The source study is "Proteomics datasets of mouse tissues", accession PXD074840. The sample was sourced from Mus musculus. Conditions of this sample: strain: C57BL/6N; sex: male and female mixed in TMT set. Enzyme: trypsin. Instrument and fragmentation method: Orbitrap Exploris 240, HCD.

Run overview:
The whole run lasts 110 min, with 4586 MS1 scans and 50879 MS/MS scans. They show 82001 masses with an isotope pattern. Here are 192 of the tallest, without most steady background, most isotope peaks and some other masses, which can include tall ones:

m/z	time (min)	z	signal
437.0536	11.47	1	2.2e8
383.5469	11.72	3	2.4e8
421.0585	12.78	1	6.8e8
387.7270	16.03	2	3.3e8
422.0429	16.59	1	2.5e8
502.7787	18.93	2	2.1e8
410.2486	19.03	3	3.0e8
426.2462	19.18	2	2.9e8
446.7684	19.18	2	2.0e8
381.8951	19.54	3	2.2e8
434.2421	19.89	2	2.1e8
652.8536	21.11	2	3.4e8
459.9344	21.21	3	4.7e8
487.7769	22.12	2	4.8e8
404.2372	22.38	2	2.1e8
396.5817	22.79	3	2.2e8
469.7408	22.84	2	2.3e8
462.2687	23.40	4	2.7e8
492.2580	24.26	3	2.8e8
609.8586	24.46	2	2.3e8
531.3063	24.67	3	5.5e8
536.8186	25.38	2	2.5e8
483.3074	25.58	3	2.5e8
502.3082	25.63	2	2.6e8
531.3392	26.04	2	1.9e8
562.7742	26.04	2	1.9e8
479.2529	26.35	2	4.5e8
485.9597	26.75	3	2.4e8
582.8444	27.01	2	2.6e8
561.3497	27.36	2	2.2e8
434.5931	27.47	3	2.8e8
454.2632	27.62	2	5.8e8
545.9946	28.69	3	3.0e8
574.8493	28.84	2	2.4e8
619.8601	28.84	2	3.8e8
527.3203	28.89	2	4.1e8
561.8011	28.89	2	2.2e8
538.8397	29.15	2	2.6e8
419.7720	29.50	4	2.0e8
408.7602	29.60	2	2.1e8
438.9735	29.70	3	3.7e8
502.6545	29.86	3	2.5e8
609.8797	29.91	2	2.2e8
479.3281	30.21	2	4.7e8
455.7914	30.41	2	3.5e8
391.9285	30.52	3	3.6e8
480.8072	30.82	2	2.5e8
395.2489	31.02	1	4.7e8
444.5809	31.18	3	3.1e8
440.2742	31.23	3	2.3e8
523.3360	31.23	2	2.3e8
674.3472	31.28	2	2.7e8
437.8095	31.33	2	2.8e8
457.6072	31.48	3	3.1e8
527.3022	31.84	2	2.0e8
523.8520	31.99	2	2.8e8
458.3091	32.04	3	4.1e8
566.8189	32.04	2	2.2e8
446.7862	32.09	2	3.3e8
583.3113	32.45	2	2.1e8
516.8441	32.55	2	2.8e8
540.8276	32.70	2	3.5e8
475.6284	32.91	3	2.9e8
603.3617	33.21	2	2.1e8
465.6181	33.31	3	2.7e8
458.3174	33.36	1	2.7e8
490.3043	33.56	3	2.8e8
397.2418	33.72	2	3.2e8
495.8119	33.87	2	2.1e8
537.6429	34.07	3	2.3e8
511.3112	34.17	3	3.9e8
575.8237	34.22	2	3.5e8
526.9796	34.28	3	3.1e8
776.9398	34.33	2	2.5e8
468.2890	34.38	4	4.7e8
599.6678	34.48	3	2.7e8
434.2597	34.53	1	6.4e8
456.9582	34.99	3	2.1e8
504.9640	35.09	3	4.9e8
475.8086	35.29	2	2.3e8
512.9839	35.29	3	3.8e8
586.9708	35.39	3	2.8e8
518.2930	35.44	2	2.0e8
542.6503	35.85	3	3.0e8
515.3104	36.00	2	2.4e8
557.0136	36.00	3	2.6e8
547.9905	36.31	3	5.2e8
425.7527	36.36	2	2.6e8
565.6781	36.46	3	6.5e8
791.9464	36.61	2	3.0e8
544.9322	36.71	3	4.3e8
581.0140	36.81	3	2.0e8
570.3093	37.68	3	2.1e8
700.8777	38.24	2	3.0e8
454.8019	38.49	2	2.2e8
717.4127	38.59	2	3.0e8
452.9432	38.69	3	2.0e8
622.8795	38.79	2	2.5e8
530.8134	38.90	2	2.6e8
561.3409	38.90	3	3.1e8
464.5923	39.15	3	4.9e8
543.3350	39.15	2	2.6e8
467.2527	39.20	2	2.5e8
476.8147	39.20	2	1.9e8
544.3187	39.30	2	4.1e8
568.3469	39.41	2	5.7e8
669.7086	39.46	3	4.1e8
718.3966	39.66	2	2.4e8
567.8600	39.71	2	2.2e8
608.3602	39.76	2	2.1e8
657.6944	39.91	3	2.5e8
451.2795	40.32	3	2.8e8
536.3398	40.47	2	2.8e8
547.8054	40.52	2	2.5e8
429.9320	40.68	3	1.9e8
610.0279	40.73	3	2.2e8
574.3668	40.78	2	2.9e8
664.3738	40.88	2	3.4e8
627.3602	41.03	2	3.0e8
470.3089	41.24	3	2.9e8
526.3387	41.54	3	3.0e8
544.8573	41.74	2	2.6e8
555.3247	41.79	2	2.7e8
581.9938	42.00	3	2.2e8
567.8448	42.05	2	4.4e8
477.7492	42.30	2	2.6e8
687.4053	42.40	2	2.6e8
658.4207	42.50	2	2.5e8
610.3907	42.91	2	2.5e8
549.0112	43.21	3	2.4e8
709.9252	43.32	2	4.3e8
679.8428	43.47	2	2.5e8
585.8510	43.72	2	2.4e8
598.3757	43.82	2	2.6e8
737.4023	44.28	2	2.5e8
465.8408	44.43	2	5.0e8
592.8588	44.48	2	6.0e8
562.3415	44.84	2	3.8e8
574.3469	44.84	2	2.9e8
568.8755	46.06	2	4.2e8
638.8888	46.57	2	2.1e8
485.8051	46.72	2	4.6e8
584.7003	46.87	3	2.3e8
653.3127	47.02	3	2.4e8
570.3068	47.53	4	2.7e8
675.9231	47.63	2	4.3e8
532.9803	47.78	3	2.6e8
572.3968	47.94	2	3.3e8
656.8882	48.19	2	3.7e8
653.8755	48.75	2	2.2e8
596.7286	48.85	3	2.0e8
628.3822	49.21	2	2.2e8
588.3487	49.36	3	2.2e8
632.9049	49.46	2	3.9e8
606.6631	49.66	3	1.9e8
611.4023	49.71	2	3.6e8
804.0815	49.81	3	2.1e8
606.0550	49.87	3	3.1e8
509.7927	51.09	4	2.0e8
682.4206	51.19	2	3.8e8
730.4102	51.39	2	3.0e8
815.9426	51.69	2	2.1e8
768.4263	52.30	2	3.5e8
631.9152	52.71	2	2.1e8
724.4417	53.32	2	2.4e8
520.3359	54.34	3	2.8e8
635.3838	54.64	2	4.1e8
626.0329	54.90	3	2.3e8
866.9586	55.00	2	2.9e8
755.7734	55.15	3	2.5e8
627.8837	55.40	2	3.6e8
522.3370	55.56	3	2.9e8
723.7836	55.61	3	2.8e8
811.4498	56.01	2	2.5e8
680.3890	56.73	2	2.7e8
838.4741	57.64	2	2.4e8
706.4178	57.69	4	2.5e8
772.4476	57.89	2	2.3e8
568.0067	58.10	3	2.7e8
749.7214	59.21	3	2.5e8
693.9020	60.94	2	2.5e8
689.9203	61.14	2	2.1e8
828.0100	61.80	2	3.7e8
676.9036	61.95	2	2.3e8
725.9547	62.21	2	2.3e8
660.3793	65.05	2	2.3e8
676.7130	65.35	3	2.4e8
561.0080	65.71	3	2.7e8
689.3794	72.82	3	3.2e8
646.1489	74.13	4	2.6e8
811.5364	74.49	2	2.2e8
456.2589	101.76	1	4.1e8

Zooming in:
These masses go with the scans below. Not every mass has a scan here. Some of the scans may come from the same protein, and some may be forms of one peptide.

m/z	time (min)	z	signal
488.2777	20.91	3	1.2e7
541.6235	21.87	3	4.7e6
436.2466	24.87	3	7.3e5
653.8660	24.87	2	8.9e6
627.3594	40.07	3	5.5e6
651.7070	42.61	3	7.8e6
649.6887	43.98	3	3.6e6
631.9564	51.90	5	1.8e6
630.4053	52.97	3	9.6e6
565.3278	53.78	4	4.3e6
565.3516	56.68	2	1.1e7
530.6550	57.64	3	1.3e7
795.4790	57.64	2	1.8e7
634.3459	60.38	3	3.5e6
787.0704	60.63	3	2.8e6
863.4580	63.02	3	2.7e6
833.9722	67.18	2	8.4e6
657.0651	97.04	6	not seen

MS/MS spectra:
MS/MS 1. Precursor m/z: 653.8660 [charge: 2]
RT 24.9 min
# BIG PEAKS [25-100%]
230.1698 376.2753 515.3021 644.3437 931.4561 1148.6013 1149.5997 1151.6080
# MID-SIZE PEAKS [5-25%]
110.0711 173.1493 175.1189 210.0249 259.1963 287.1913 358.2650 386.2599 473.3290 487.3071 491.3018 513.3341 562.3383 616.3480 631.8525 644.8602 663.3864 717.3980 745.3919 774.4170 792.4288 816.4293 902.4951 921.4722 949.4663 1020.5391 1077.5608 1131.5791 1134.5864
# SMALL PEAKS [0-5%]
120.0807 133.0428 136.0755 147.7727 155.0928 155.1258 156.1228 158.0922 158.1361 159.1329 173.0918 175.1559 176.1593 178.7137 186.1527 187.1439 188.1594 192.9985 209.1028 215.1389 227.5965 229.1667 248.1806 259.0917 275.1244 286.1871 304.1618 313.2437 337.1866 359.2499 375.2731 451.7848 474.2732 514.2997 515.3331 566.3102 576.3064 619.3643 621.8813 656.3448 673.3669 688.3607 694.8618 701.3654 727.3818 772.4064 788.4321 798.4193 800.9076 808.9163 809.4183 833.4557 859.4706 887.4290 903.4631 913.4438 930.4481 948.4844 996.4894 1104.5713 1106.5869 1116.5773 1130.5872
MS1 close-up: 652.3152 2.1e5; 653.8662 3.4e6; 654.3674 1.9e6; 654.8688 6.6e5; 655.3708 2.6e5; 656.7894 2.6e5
Identified fragments: y_1 +K(+229.16) at 376.2753 | y_2 +D at 491.3018 | y_3 +A at 562.3383 | y_4 +T at 663.3864 | y_5 +E at 792.4288 | y_6 +E at 921.4722 | y_7 +V at 1020.5391 | b_1 +(+229.16)-G at 287.1913 | b_2 +V at 386.2599 | b_3 +E at 515.3021 | b_4 +E at 644.3437 | b_5 +T at 745.3919 | b_6 +A at 816.4293 | b_7 +D at 931.4561 | y_1-17 at 359.2499 | y_2-17 at 474.2732 | y_5-18 at 774.4170 | y_6-18 at 903.4631 | b_5-18 at 727.3818 | b_6-18 at 798.4193 | b_7-18 at 913.4438 | a_1 at 259.1963 | a_2 at 358.2650 | a_3 at 487.3071 | a_4 at 616.3480 | a_5 at 717.3980 | a_6 at 788.4321 | prec-18^2 at 644.8602 | int TA at 173.0918 | int EE at 259.0917 | whole tag at 230.1698
Call: (+229.16)-GVEETADK(+229.16)
Confidence: 0.99

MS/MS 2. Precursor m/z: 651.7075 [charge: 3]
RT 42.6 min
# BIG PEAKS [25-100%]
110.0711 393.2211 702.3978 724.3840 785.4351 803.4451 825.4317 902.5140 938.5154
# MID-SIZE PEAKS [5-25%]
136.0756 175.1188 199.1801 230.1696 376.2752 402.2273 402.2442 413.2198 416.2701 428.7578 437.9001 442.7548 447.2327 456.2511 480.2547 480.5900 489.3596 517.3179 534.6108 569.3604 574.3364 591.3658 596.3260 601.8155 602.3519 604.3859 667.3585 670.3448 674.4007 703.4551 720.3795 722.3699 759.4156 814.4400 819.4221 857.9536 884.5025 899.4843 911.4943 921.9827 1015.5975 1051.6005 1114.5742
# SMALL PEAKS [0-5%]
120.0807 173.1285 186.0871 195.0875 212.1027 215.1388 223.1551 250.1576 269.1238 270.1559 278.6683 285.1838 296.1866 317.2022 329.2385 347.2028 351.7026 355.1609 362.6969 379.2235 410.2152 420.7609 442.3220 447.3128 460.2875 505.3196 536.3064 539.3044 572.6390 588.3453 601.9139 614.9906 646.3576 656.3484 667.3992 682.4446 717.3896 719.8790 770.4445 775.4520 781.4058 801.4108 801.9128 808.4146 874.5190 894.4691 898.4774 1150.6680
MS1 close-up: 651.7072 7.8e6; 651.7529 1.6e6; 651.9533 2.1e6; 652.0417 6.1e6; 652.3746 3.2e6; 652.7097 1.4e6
Identified fragments: y_1 +R at 175.1188 | y_4 +GIG at 402.2442 | y_5 +H at 539.3044 | y_5^2 at 270.1559 | y_6 +G at 596.3260 | y_7 +A at 667.3585 | y_8 +G at 724.3840 | y_8^2 at 362.6969 | y_9 +T at 825.4317 | y_9^2 at 413.2198 | y_10 +I at 938.5154 | y_11 +L at 1051.6005 | y_12 +V at 1150.6680 | b_1 +(+229.16)-S at 317.2022 | b_2 +V at 416.2701 | b_3 +T at 517.3179 | b_4 +G at 574.3364 | b_5 +Q at 702.3978 | b_6 +T at 803.4451 | b_7 +V at 902.5140 | b_8 +L at 1015.5975 | b_6-18 at 785.4351 | b_7-18 at 884.5025 | a_5 at 674.4007 | a_6 at 775.4520 | a_7 at 874.5190 | int GQ at 186.0871 | int GH at 195.0875 | int IT at 215.1388 | immonium H at 110.0711 | whole tag at 230.1696
Call: (+229.16)-SVTGQTVLITGAGHGIGR
Confidence: 0.99
Probably mixed in: (+229.16)-GC(+57.02)GPEK(+229.16)DHVYLQLHHLPPEQLATR, charge 5, m/z 651.55; its peaks: y_3 at 347.2028 | y_4 at 460.2875 | y_5 at 588.3453 | y_6 at 717.3896 | y_7 at 814.4400 | y_8 at 911.4943

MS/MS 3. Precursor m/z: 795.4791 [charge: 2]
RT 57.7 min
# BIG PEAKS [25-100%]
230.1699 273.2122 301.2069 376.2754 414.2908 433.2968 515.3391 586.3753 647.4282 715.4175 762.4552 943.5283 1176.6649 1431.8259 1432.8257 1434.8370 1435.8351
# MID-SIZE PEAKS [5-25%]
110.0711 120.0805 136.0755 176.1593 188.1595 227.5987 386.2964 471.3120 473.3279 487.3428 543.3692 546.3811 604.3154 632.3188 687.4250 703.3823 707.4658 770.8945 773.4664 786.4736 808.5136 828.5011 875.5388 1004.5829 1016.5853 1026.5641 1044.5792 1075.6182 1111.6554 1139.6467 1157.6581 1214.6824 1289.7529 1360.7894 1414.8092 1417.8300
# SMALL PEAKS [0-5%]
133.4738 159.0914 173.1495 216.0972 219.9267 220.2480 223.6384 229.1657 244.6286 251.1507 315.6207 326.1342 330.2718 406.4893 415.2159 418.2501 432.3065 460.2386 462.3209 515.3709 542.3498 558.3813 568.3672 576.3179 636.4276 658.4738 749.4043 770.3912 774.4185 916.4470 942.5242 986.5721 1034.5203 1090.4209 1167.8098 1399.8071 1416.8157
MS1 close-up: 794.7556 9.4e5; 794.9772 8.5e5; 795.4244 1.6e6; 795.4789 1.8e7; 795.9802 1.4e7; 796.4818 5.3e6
Identified fragments: y_1 +K(+229.16) at 376.2754 | y_2 +G at 433.2968 | y_3 +L at 546.3811 | y_4 +T at 647.4282 | y_5 +D at 762.4552 | y_6 +L at 875.5388 | y_7 +E at 1004.5829 | y_8 +A at 1075.6182 | y_9 +T at 1176.6649 | y_10 +L at 1289.7529 | b_1 +(+229.16)-A at 301.2069 | b_2 +L at 414.2908 | b_3 +T at 515.3391 | b_4 +A at 586.3753 | b_5 +E at 715.4175 | b_6 +L at 828.5011 | b_7 +D at 943.5283 | b_8 +T at 1044.5792 | b_9 +L at 1157.6581 | b_10 +G at 1214.6824 | y_7-18 at 986.5721 | b_4-18 at 568.3672 | b_8-18 at 1026.5641 | b_9-18 at 1139.6467 | a_1 at 273.2122 | a_2 at 386.2964 | a_3 at 487.3428 | a_4 at 558.3813 | a_5 at 687.4250 | a_8 at 1016.5853 | prec-18^2 at 786.4736 | int LTAE at 415.2159 | whole tag at 230.1699
Call: (+229.16)-ALTAELDTLGK(+229.16)
Confidence: 0.99

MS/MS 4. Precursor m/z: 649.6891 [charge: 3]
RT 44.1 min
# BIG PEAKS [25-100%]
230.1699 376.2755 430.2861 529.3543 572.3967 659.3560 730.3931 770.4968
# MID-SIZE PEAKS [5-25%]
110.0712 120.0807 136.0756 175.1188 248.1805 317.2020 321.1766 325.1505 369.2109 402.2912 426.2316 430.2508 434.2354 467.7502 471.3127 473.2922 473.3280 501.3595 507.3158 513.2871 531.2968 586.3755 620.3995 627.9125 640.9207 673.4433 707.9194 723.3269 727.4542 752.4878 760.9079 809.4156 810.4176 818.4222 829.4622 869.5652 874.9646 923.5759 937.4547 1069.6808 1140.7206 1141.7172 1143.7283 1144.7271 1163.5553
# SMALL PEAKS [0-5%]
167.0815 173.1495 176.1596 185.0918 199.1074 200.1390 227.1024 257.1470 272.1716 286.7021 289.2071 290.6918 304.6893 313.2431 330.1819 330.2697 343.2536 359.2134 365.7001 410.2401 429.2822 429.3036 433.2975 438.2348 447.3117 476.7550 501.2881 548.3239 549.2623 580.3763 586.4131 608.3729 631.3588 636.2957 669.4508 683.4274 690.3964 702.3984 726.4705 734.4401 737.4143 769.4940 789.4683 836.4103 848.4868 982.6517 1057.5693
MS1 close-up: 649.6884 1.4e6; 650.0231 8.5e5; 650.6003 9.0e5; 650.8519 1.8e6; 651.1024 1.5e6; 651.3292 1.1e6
Identified fragments: y_1 +K(+229.16) at 376.2755 | y_2 +M at 507.3158 | y_3 +I at 620.3995 | y_4 +N at 734.4401 | y_5 +N at 848.4868 | b_1 +(+229.16)-L at 343.2536 | b_2 +Q at 471.3127 | b_3 +H at 608.3729 | b_3^2 at 304.6893 | b_4 +E at 737.4143 | b_4^2 at 369.2109 | b_5^2 +N at 426.2316 | b_6^2 +T at 476.7550 | y_4-17^2 at 359.2134 | b_6-18^2 at 467.7502 | a_3 at 580.3763 | immonium H at 110.0712 | immonium F at 120.0807 | whole tag at 230.1699
Call: (+229.16)-LQHENTFNNIMK(+229.16)
Confidence: 0.99
Probably mixed in: (+229.16)-SIVPTPVK(+229.16), charge 2, m/z 649.93; its peaks: b_2 at 430.2861 | b_3 at 529.3543 | y_3 at 572.3967 | y_4 at 673.4433 | b_5 at 727.4542 | y_5 at 770.4968 | y_6 at 869.5652 | b_7 at 923.5759 | y_7 at 982.6517

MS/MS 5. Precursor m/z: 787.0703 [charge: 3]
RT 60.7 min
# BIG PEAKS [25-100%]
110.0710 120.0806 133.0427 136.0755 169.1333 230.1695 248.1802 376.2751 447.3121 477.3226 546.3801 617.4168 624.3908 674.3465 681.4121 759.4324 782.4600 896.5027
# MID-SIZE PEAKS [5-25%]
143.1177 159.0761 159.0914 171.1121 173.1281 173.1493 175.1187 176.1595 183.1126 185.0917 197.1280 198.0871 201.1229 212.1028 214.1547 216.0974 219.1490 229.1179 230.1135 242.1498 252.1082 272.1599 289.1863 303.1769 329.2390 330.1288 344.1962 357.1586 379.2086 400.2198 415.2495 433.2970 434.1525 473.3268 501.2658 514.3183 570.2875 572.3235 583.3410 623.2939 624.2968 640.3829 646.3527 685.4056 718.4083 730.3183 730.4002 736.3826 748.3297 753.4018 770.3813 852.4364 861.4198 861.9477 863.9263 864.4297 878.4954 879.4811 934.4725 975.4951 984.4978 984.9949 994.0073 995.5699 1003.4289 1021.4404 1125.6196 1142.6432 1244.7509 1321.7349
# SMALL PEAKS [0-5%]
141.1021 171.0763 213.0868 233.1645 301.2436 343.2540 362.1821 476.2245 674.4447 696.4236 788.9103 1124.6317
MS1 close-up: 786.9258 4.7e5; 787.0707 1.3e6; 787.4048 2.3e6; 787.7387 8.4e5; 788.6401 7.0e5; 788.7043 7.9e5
Identified fragments: y_1 +K(+229.16) at 376.2751 | y_2 +T at 477.3226 | y_3 +F at 624.3908 | y_4 +G at 681.4121 | y_5 +T at 782.4600 | y_6 +N at 896.5027 | y_7 +V at 995.5699 | y_8 +F at 1142.6432 | b_2 +TG at 159.0761 | b_3 +I at 272.1599 | b_4 +Q at 400.2198 | b_5 +T at 501.2658 | b_7 +SC(+57.02) at 748.3297 | b_8 +L at 861.4198 | b_9 +C(+57.02) at 1021.4404 | y_6-18 at 878.4954 | y_6-17 at 879.4811 | y_8-18 at 1124.6317 | y_8-17 at 1125.6196 | y_10-17 at 1321.7349 | b_6-18 at 570.2875 | b_7-18 at 730.3183 | b_9-18 at 1003.4289 | int PVF at 344.1962 | int C(+57.02)PV at 357.1586 | int C(+57.02)LC(+57.02) at 434.1525 | immonium F at 120.0806 | immonium C(cam) at 133.0427 | whole tag at 230.1695
Call: TGIQTSC(+57.02)LC(+57.02)PVFVNTGFTK(+229.16)
Confidence: 0.99

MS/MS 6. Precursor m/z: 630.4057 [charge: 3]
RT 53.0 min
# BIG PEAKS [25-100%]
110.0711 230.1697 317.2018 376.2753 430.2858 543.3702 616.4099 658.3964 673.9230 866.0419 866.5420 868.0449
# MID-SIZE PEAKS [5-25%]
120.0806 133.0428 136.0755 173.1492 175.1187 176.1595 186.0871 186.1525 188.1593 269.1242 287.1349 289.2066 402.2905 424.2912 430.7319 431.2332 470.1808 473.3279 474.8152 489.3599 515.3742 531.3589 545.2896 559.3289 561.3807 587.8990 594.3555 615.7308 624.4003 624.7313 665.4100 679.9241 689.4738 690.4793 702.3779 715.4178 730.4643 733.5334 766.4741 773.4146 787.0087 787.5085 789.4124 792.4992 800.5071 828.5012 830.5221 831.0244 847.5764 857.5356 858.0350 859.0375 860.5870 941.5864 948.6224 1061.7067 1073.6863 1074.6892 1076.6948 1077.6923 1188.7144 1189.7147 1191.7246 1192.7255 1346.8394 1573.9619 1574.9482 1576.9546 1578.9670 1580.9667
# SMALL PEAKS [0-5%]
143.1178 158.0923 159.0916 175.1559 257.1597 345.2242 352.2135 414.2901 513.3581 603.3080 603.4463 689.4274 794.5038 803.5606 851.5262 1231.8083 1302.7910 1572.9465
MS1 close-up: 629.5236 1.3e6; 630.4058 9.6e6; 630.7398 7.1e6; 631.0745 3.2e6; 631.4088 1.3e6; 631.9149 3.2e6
Identified fragments: y_1 +K(+229.16) at 376.2753 | y_2 +K(+229.16) at 733.5334 | y_3 +N at 847.5764 | y_3^2 at 424.2912 | y_4 +T at 948.6224 | y_4^2 at 474.8152 | y_5 +L at 1061.7067 | y_5^2 at 531.3589 | y_6^2 +I at 587.8990 | y_7 +G at 1231.8083 | y_7^2 at 616.4099 | y_8 +N(+0.98) at 1346.8394 | y_8^2 at 673.9230 | y_9^2 +I at 730.4643 | y_10^2 +L at 787.0087 | b_1 +(+229.16)-S at 317.2018 | b_2 +L at 430.2858 | b_3 +I at 543.3702 | b_4 +N(+0.98) at 658.3964 | b_5 +G at 715.4178 | b_6 +I at 828.5012 | b_7 +L at 941.5864 | y_8-17^2 at 665.4100 | a_1 at 289.2066 | a_2 at 402.2905 | a_3 at 515.3742 | a_6 at 800.5071 | prec-18^3 at 624.4003 | prec-17^3 at 624.7313 | whole tag at 230.1697 | y_10^2+i at 787.5085
Call: (+229.16)-SLIN(+0.98)GILTNK(+229.16)K(+229.16)
Confidence: 0.99

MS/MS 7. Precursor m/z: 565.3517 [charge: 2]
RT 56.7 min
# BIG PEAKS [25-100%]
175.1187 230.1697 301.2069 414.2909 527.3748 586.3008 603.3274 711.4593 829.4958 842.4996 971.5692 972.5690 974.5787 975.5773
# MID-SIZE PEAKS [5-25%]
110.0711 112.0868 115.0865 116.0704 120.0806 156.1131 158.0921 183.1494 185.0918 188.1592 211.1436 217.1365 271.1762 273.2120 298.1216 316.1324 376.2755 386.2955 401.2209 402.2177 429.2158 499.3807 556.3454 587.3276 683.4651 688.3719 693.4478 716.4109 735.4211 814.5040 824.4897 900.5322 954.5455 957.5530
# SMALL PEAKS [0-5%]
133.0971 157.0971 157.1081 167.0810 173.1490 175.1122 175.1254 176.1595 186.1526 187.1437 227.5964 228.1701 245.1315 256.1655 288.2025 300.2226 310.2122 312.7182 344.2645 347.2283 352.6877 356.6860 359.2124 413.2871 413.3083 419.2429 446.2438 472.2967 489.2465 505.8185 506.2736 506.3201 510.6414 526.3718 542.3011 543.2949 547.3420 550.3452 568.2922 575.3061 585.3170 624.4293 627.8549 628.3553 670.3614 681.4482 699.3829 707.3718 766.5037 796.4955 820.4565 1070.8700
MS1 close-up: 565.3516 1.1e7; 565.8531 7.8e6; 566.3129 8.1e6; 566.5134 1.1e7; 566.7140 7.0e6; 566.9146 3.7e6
Identified fragments: y_1 +R at 175.1187 | y_2 +L at 288.2025 | y_3 +M at 419.2429 | y_4 +S at 506.2736 | y_5 +P at 603.3274 | y_6 +L at 716.4109 | y_7 +L at 829.4958 | b_1 +(+229.16)-A at 301.2069 | b_2 +L at 414.2909 | b_3 +L at 527.3748 | b_4 +P at 624.4293 | b_5 +S at 711.4593 | b_6 +M at 842.4996 | y_1-18 at 157.1081 | y_1-17 at 158.0921 | y_2-17 at 271.1762 | y_3-17 at 402.2177 | y_4-17 at 489.2465 | y_5-18 at 585.3170 | y_5-17 at 586.3008 | y_6-17 at 699.3829 | b_5-18 at 693.4478 | b_6-18 at 824.4897 | a_1 at 273.2120 | a_2 at 386.2955 | a_3 at 499.3807 | a_5 at 683.4651 | a_6 at 814.5040 | prec-18^2 at 556.3454 | int PS-28 at 157.0971 | int PS-18 at 167.0810 | int LP-28 at 183.1494 | int PS at 185.0918 | int LP at 211.1436 | int ML-28 at 217.1365 | int ML at 245.1315 | int PSM-18 at 298.1216 | int PSM at 316.1324 | int LPSM at 429.2158 | immonium R-17 at 112.0868 | whole tag at 230.1697
Call: (+229.16)-ALLPSMLR
Confidence: 0.99

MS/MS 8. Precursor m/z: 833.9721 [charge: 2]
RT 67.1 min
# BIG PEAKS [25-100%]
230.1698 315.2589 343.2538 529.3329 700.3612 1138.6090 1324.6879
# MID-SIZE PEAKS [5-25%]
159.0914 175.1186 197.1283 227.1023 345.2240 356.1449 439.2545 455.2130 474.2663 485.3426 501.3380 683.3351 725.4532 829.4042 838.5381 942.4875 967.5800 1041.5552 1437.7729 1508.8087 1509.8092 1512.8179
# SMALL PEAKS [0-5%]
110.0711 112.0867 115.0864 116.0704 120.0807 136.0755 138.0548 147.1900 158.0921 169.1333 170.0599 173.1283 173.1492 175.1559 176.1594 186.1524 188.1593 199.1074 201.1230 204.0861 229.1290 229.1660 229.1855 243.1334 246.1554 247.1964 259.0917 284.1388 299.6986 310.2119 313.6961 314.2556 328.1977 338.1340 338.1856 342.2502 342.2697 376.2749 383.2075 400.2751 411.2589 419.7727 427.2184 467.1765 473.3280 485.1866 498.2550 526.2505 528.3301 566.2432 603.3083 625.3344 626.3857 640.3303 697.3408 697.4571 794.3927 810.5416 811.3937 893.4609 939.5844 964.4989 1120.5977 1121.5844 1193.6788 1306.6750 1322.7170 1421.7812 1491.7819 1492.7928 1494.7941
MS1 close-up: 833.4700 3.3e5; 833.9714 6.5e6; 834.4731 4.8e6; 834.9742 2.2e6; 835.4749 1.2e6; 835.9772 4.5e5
Identified fragments: y_1 +R at 175.1186 | y_2 +A at 246.1554 | y_3 +V at 345.2240 | y_4 +E at 474.2663 | y_5 +E at 603.3083 | y_6 +P at 700.3612 | y_7 +E at 829.4042 | y_8 +L at 942.4875 | y_9 +V at 1041.5552 | y_10 +P at 1138.6090 | y_11 +W at 1324.6879 | b_1 +(+229.16)-L at 343.2538 | b_2 +W at 529.3329 | b_3 +P at 626.3857 | b_4 +V at 725.4532 | b_5 +L at 838.5381 | b_6 +E at 967.5800 | b_8 +PE at 1193.6788 | b_9 +E at 1322.7170 | b_10 +V at 1421.7812 | y_1-17 at 158.0921 | y_2-17 at 229.1290 | y_3-17 at 328.1977 | y_6-17 at 683.3351 | y_7-18 at 811.3937 | y_10-18 at 1120.5977 | y_10-17 at 1121.5844 | y_11-18 at 1306.6750 | a_1 at 315.2589 | a_2 at 501.3380 | a_4 at 697.4571 | a_5 at 810.5416 | a_6 at 939.5844 | int PV-28 at 169.1333 | int PV at 197.1283 | int EP-28 at 199.1074 | int EP at 227.1023 | int LE at 243.1334 | int EE at 259.0917 | int WP at 284.1388 | int PVL at 310.2119 | int EPE-18 at 338.1340 | int EPE at 356.1449 | int WPV at 383.2075 | int PVLE at 439.2545 | int PEEV at 455.2130 | int EPEE at 485.1866 | int PEEVA at 526.2505 | immonium R-17 at 112.0867 | immonium W at 159.0914 | whole tag at 230.1698
Call: (+229.16)-LWPVLEPEEVAR
Confidence: 0.99

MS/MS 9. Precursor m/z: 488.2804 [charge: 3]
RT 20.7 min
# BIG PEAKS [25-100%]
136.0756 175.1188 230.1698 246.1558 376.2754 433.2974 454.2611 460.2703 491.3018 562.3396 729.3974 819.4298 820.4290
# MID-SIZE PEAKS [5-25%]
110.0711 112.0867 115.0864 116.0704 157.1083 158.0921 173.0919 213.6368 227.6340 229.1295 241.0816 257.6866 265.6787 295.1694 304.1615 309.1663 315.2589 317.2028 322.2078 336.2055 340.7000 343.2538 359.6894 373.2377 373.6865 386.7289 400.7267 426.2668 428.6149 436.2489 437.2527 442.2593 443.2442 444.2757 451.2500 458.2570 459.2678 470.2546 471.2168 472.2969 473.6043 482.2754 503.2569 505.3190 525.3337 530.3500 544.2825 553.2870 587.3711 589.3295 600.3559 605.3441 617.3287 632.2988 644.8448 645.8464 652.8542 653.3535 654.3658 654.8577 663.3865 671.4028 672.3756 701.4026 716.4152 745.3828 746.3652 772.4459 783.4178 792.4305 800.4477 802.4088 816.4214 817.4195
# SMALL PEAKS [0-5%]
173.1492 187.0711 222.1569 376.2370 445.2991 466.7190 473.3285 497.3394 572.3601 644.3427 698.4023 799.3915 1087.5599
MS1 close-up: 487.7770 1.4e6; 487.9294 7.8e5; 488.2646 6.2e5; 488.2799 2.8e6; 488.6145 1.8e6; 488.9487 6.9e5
Relative to scan 1, the neutral mass is about 156.10 Da heavier. The peaks in common include scan 1's y_1, y_2, y_3, y_4 and y_5. Moved by the same mass: that scan's b_3 to 671.4028 (b_4 here), b_4 to 800.4477 (b_5 here), b_7 to 1087.5599 (b_8 here).
Identified fragments: y_1 +K(+229.16) at 376.2754 | y_2 +D at 491.3018 | y_2^2 at 246.1558 | y_3 +A at 562.3396 | y_4 +T at 663.3865 | y_5 +E at 792.4305 | b_4 at 671.4028 | b_4^2 at 336.2055 | b_5 +E at 800.4477 | b_5^2 at 400.7267 | b_6^2 +T at 451.2500 | b_8 +AD at 1087.5599 | b_8^2 at 544.2825 | b_2-17 at 426.2668 | b_2-17^2 at 213.6368 | b_3-17 at 525.3337 | b_5-17 at 783.4178 | a_5 at 772.4459 | prec-18^3 at 482.2754 | immonium R-17 at 112.0867 | whole tag at 230.1698
Call: (+229.16)-RGVEETADK(+229.16)
Confidence: 0.99
Probably mixed in: (+229.16)-SHYEEGPGK(+229.16), charge 3, m/z 487.93; its peaks: y_2 at 433.2974 | b_2 at 454.2611 | y_3 at 530.3500 | y_4 at 587.3711 | b_3 at 617.3287 | y_5 at 716.4152 | b_4 at 746.3652

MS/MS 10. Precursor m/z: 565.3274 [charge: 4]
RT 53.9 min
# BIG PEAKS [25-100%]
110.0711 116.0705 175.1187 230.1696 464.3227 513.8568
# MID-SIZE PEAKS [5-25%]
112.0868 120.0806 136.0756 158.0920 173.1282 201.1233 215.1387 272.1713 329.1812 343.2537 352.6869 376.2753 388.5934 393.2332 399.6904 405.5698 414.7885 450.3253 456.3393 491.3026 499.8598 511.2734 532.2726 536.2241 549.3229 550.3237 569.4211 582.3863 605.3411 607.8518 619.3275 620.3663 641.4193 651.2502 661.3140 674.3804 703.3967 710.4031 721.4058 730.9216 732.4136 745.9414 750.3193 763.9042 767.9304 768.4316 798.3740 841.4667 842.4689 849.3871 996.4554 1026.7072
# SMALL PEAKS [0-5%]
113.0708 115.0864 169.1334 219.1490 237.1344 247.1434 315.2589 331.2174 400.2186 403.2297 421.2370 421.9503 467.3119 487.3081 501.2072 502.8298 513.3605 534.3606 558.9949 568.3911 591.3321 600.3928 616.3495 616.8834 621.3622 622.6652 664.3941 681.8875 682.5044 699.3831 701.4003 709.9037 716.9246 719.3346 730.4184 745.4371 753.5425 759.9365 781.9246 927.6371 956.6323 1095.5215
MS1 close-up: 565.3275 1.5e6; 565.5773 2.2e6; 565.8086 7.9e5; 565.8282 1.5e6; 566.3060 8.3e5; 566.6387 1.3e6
Identified fragments: y_1 +R at 175.1187 | y_4 +C(+57.02)SN at 536.2241 | y_5 +D at 651.2502 | y_6 +V at 750.3193 | y_7 +V at 849.3871 | y_8 +F at 996.4554 | y_9 +V at 1095.5215 | b_4^2 at 414.7885 | b_5 +V at 927.6371 | b_5^2 at 464.3227 | b_6 +V at 1026.7072 | b_6^2 at 513.8568 | b_7^2 +H at 582.3863 | b_7^3 at 388.5934 | y_1-17 at 158.0920 | b_2-18 at 682.5044 | immonium H at 110.0711 | immonium R-17 at 112.0868 | immonium F at 120.0806 | whole tag at 230.1696
Call: (+229.16)-K(+229.16)LGAVVHVFVVDC(+57.02)SNR
Confidence: 0.98

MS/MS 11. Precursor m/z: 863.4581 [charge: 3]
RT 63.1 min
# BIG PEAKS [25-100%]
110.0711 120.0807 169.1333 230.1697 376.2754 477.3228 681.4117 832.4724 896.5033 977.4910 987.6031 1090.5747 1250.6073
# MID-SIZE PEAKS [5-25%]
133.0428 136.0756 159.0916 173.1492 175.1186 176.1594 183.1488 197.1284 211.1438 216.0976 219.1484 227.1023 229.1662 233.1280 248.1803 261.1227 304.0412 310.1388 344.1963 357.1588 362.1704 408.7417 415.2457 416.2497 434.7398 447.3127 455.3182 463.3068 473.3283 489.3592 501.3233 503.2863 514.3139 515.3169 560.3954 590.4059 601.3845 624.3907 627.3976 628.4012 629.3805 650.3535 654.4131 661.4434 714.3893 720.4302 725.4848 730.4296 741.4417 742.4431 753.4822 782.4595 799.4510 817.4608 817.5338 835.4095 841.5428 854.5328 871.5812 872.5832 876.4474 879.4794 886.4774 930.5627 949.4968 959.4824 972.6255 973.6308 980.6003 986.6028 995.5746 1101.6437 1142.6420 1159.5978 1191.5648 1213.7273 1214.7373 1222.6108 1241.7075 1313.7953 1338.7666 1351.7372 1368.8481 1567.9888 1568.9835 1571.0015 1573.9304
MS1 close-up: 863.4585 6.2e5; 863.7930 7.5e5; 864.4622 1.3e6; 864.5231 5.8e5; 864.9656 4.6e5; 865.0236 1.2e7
Against scan 5, the neutral mass is about 229.16 Da heavier. Shared peaks include scan 5's y_1, y_2, y_3, y_4, y_5, y_6, y_7 and y_8. Shifted by that mass: that scan's b_3 to 501.3233, b_4 to 629.3805, b_5 to 730.4296, b_7 to 977.4910, b_8 to 1090.5747.
Identified fragments: y_1 +K(+229.16) at 376.2754 | y_2 +T at 477.3228 | y_3 +F at 624.3907 | y_4 +G at 681.4117 | y_5 +T at 782.4595 | y_6 +N at 896.5033 | y_7 +V at 995.5746 | y_8 +F at 1142.6420 | y_9 +V at 1241.7075 | y_10 +P at 1338.7666 | b_3 +(+229.16)-TGI at 501.3233 | b_4 +Q at 629.3805 | b_5 +T at 730.4296 | b_6 +S at 817.4608 | b_7 +C(+57.02) at 977.4910 | b_8 +L at 1090.5747 | b_9 +C(+57.02) at 1250.6073 | y_6-17 at 879.4794 | b_6-18 at 799.4510 | b_7-18 at 959.4824 | a_3 at 473.3283 | a_4 at 601.3845 | a_7 at 949.4968 | a_9 at 1222.6108 | int PVF at 344.1963 | int C(+57.02)PV at 357.1588 | immonium F at 120.0807 | immonium C(cam) at 133.0428 | whole tag at 230.1697
Call: (+229.16)-TGIQTSC(+57.02)LC(+57.02)PVFVNTGFTK(+229.16)
Confidence: 0.99

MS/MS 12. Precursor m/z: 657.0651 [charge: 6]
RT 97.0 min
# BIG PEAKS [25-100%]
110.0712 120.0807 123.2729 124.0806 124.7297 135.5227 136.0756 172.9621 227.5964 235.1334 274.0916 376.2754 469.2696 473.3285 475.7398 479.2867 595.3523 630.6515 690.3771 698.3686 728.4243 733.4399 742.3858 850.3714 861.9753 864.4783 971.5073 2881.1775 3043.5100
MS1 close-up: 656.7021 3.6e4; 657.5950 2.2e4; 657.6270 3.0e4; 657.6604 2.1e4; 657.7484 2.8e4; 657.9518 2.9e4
Identified fragments: no assignments
Call: none found

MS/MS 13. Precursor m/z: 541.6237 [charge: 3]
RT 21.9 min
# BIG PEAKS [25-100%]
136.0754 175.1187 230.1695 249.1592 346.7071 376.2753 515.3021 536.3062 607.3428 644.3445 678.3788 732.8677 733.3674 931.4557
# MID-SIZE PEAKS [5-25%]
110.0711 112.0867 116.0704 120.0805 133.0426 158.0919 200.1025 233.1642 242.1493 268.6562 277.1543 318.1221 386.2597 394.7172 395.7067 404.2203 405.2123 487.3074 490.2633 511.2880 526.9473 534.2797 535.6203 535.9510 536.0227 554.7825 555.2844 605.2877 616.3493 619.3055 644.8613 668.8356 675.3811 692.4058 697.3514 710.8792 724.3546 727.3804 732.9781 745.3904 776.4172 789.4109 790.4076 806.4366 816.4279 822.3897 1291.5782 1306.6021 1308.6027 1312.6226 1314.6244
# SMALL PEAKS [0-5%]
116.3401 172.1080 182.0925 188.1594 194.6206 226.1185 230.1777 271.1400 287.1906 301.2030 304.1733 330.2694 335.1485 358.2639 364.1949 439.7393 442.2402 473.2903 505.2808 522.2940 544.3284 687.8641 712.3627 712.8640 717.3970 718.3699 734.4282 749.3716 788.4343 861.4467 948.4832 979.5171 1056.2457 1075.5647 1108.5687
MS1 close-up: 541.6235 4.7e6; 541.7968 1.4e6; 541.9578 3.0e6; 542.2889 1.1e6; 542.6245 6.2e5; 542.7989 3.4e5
Against scan 1, the neutral mass is about 316.13 Da heavier. Shared peaks include scan 1's b_1, b_2, b_3, b_4, b_5, b_6 and b_7. Shifted by that mass: scan 1's y_1 to 692.4058 (y_3 here), y_4 to 979.5171 (y_6 here), y_5 to 1108.5687 (y_7 here).
Identified fragments: y_1 +R at 175.1187 | y_2 +C(+57.02) at 335.1485 | y_3 +K(+229.16) at 692.4058 | y_3^2 at 346.7071 | y_4^2 +D at 404.2203 | y_5^2 +A at 439.7393 | y_6 +T at 979.5171 | y_6^2 at 490.2633 | y_7 +E at 1108.5687 | y_7^2 at 554.7825 | y_8^2 +E at 619.3055 | y_9^2 +V at 668.8356 | b_1 +(+229.16)-G at 287.1906 | b_2 +V at 386.2597 | b_3 +E at 515.3021 | b_4 +E at 644.3445 | b_5 +T at 745.3904 | b_6 +A at 816.4279 | b_7 +D at 931.4557 | b_8^2 +K(+229.16) at 644.8613 | y_1-17 at 158.0919 | y_2-17 at 318.1221 | y_3-17 at 675.3811 | y_4-17 at 790.4076 | y_4-17^2 at 395.7067 | y_5-17 at 861.4467 | b_5-18 at 727.3804 | a_2 at 358.2639 | a_3 at 487.3074 | a_4 at 616.3493 | a_5 at 717.3970 | a_6 at 788.4343 | prec-18^3 at 535.6203 | prec-17^3 at 535.9510 | int ADK(+229.16) at 544.3284 | immonium R-17 at 112.0867 | immonium C(cam) at 133.0426 | whole tag at 230.1695 | y_7^2+i at 555.2844
Call: (+229.16)-GVEETADK(+229.16)C(+57.02)R
Confidence: 0.99

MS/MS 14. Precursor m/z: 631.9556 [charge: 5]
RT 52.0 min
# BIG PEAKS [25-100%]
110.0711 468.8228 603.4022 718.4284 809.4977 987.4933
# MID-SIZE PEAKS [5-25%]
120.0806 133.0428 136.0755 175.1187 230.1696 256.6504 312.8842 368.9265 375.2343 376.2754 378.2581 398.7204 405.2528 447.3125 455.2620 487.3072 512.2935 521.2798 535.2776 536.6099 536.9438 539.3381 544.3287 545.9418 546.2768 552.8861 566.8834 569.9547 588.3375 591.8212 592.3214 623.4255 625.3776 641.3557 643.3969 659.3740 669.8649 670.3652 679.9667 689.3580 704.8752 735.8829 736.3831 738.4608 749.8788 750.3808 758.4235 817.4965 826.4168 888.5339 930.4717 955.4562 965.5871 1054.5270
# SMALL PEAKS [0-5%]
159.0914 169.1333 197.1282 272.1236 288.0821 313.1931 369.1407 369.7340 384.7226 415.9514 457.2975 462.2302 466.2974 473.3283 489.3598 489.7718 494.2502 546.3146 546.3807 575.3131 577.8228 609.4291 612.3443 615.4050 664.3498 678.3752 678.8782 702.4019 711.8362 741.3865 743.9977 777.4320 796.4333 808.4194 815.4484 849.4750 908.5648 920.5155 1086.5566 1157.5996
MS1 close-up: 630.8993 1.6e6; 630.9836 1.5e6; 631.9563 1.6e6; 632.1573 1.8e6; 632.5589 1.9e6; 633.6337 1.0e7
Identified fragments: y_1 +R at 175.1187 | y_4 +ASE at 462.2302 | y_5 +L at 575.3131 | y_6 +N at 689.3580 | y_7 +H at 826.4168 | y_8 +E at 955.4562 | y_9 +V at 1054.5270 | b_2 +(+229.16)-VH at 466.2974 | b_4^2 +LK(+229.16) at 468.8228 | b_4^3 at 312.8842 | b_6^2 +PV at 566.8834 | b_6^3 at 378.2581 | b_7^2 +L at 623.4255 | b_7^3 at 415.9514 | b_8^2 +L at 679.9667 | b_9^2 +Q at 743.9977 | y_12-17^2 at 711.8362 | immonium H at 110.0711 | whole tag at 230.1696
Call: (+229.16)-VHLK(+229.16)PVLLQTEQEQVEHNLASER
Confidence: 0.99

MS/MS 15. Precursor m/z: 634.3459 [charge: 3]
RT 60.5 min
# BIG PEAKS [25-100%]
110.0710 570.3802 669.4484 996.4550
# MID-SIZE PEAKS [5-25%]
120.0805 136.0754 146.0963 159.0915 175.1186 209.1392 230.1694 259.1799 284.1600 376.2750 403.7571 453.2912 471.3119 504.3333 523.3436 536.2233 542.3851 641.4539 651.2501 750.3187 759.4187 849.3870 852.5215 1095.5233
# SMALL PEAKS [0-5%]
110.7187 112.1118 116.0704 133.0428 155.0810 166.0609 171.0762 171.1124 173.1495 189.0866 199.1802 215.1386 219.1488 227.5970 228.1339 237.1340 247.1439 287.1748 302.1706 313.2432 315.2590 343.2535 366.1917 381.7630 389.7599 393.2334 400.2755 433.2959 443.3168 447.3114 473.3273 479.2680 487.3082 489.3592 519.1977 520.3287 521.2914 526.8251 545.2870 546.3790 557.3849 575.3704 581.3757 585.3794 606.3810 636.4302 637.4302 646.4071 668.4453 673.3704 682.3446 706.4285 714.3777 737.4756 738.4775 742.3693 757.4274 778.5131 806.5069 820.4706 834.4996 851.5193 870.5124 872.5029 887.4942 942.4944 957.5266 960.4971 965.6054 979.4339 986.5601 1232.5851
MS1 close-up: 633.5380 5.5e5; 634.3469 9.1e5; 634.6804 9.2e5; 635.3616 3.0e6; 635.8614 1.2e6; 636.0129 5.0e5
Against scan 10, the neutral mass is about 357.26 Da lighter. Shared peaks include that scan's y_1, y_4, y_5, y_6, y_7, y_8 and y_9. Shifted by that mass, divided by the ion's charge: that scan's b_5 to 570.3802 (b_4 here), b_6 to 669.4484 (b_5 here), b_7^2 to 403.7571 (b_6^2 here).
Identified fragments: y_1 +R at 175.1186 | y_4 +C(+57.02)SN at 536.2233 | y_5 +D at 651.2501 | y_6 +V at 750.3187 | y_7 +V at 849.3870 | y_8 +F at 996.4550 | y_9 +V at 1095.5233 | y_10 +H at 1232.5851 | b_1 +(+229.16)-L at 343.2535 | b_2 +G at 400.2755 | b_3 +A at 471.3119 | b_4 +V at 570.3802 | b_5 +V at 669.4484 | b_6 +H at 806.5069 | b_6^2 at 403.7571 | b_7^2 +V at 453.2912 | b_8^2 +F at 526.8251 | y_4-17 at 519.1977 | y_8-17 at 979.4339 | y_13-18^2 at 742.3693 | a_1 at 315.2590 | a_3 at 443.3168 | a_4 at 542.3851 | a_5 at 641.4539 | a_6 at 778.5131 | int AV at 171.1124 | int VH-28 at 209.1392 | int VF-28 at 219.1488 | int GAV at 228.1339 | int VH at 237.1340 | int VF at 247.1439 | immonium H at 110.0710 | immonium F at 120.0805 | immonium C(cam) at 133.0428 | whole tag at 230.1694
Call: (+229.16)-LGAVVHVFVVDC(+57.02)SNR
Confidence: 0.99

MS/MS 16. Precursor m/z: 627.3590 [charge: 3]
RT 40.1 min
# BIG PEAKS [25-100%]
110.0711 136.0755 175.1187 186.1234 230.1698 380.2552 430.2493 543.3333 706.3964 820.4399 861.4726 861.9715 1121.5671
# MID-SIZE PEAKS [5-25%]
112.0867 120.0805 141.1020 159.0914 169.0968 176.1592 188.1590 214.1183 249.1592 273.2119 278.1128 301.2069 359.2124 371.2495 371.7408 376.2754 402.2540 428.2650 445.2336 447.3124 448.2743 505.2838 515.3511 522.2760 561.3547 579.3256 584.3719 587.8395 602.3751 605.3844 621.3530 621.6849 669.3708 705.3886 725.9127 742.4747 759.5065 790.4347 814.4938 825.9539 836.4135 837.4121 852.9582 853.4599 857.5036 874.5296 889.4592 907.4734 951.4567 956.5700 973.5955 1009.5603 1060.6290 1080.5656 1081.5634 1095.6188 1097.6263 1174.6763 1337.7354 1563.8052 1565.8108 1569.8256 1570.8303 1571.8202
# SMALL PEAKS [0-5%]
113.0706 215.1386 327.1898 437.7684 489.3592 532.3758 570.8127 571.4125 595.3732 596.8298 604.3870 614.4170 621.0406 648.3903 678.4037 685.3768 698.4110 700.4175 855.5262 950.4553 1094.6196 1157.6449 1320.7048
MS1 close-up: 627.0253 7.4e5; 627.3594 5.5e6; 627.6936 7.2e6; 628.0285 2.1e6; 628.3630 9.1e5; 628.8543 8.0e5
Identified fragments: y_1 +R at 175.1187 | y_2 +K(+229.16) at 532.3758 | y_4 +QV at 759.5065 | y_4^2 at 380.2552 | y_5 +D at 874.5296 | y_5^2 at 437.7684 | y_6 +V at 973.5955 | y_7 +S at 1060.6290 | y_8 +N at 1174.6763 | y_8^2 at 587.8395 | y_9 +Y at 1337.7354 | y_9^2 at 669.3708 | y_10^2 +I at 725.9127 | y_11^2 +E at 790.4347 | b_1 +(+229.16)-A at 301.2069 | b_2 +E at 430.2493 | b_3 +I at 543.3333 | b_4 +Y at 706.3964 | b_5 +N at 820.4399 | b_6 +S at 907.4734 | b_8 +VD at 1121.5671 | y_2-17 at 515.3511 | y_3-17 at 614.4170 | y_4-17 at 742.4747 | y_4-17^2 at 371.7408 | y_5-17 at 857.5036 | y_6-17 at 956.5700 | y_8-17 at 1157.6449 | y_8-17^2 at 579.3256 | y_9-17 at 1320.7048 | b_6-18 at 889.4592 | a_1 at 273.2119 | a_2 at 402.2540 | a_4 at 678.4037 | prec-18^3 at 621.3530 | prec-17^3 at 621.6849 | int YN at 278.1128 | int DQVK(+229.16) at 700.4175 | immonium R-17 at 112.0867 | immonium Y at 136.0755 | whole tag at 230.1698
Call: (+229.16)-AEIYNSVDQVK(+229.16)R
Confidence: 0.99

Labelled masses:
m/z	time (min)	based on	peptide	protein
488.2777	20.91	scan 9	(+229.16)-RGVEETADK(+229.16)	Hsd17b13
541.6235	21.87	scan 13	(+229.16)-GVEETADK(+229.16)C(+57.02)R	Hsd17b13
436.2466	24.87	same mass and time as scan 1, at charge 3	(+229.16)-GVEETADK(+229.16)	Hsd17b13
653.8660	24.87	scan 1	(+229.16)-GVEETADK(+229.16)	Hsd17b13
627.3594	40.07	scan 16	(+229.16)-AEIYNSVDQVK(+229.16)R	Hsd17b13
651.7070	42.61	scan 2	(+229.16)-SVTGQTVLITGAGHGIGR	Hsd17b13
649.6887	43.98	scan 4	(+229.16)-LQHENTFNNIMK(+229.16)	Acot12
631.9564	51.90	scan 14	(+229.16)-VHLK(+229.16)PVLLQTEQEQVEHNLASER	Acot12
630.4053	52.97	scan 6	(+229.16)-SLIN(+0.98)GILTNK(+229.16)K(+229.16)	Hsd17b13
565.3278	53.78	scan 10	(+229.16)-K(+229.16)LGAVVHVFVVDC(+57.02)SNR	Hsd17b13
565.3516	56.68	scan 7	(+229.16)-ALLPSMLR	Hsd17b13
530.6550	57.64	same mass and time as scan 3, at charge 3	(+229.16)-ALTAELDTLGK(+229.16)	Hsd17b13
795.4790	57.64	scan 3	(+229.16)-ALTAELDTLGK(+229.16)	Hsd17b13
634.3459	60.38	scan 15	(+229.16)-LGAVVHVFVVDC(+57.02)SNR	Hsd17b13
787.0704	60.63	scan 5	TGIQTSC(+57.02)LC(+57.02)PVFVNTGFTK(+229.16)	Hsd17b13
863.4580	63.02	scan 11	(+229.16)-TGIQTSC(+57.02)LC(+57.02)PVFVNTGFTK(+229.16)	Hsd17b13
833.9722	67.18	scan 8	(+229.16)-LWPVLEPEEVAR	Hsd17b13
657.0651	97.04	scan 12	not assigned	-

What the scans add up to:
- Scans 1, 2, 3, 5, 6, 7, 8, 9, 10, 11, 13, 15 and 16: 12 peptides of 17-beta-hydroxysteroid dehydrogenase 13 (Hsd17b13, Q8VCR2). These scans cover residues 33-50, 71-109, 154-161, 198-227 and 233-255 of its 304 residues.
- Scans 4 and 14: 2 peptides of Acetyl-coenzyme A thioesterase (Acot12, Q9DBK0). These scans cover residues 122-144 and 149-160 of its 556 residues.